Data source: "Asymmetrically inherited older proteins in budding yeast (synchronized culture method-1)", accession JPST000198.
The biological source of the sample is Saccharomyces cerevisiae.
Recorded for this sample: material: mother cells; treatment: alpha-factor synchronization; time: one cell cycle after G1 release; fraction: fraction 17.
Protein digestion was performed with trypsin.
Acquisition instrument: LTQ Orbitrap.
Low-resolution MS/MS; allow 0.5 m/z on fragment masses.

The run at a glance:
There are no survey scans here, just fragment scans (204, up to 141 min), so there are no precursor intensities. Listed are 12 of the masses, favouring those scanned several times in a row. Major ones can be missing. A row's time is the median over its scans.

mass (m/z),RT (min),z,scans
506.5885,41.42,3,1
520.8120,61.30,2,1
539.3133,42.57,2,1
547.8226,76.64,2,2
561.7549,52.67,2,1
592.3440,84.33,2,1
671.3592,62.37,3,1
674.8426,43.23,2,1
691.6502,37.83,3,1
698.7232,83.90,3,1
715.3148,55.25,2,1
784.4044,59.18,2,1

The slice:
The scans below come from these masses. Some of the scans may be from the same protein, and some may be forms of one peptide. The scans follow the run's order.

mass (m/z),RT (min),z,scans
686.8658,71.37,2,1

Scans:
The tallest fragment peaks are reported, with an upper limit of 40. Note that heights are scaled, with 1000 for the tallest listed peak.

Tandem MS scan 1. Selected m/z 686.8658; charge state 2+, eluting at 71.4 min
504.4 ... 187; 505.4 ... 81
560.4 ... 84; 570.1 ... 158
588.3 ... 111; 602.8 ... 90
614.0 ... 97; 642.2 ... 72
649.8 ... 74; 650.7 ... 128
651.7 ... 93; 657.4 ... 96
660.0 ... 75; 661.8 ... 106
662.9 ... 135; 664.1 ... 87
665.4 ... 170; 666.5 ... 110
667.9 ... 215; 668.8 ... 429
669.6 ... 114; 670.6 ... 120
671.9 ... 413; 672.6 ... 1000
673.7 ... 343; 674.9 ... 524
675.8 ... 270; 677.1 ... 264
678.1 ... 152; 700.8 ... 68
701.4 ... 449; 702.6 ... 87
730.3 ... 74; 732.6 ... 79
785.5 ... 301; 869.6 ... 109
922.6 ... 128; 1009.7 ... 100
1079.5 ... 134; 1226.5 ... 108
Potential peptides:
  AYESHLPAPLFK	0.99
Source protein: Ferulic acid decarboxylase 1 (FDC1, Q03034)
Marked peaks:
504.4  y4
672.6  y6
785.5  y7
922.6  y8
1009.7  y9
588.3  b5
701.4  b6
869.6  b8
1079.5  b10
1226.5  b11
614.0  b11++
560.4  a5
505.4  y4 M+1
673.7  y6 M+1
702.6  b6 M+1

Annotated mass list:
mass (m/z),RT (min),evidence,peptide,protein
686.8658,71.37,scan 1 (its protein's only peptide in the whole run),AYESHLPAPLFK,FDC1 (rests on one peptide)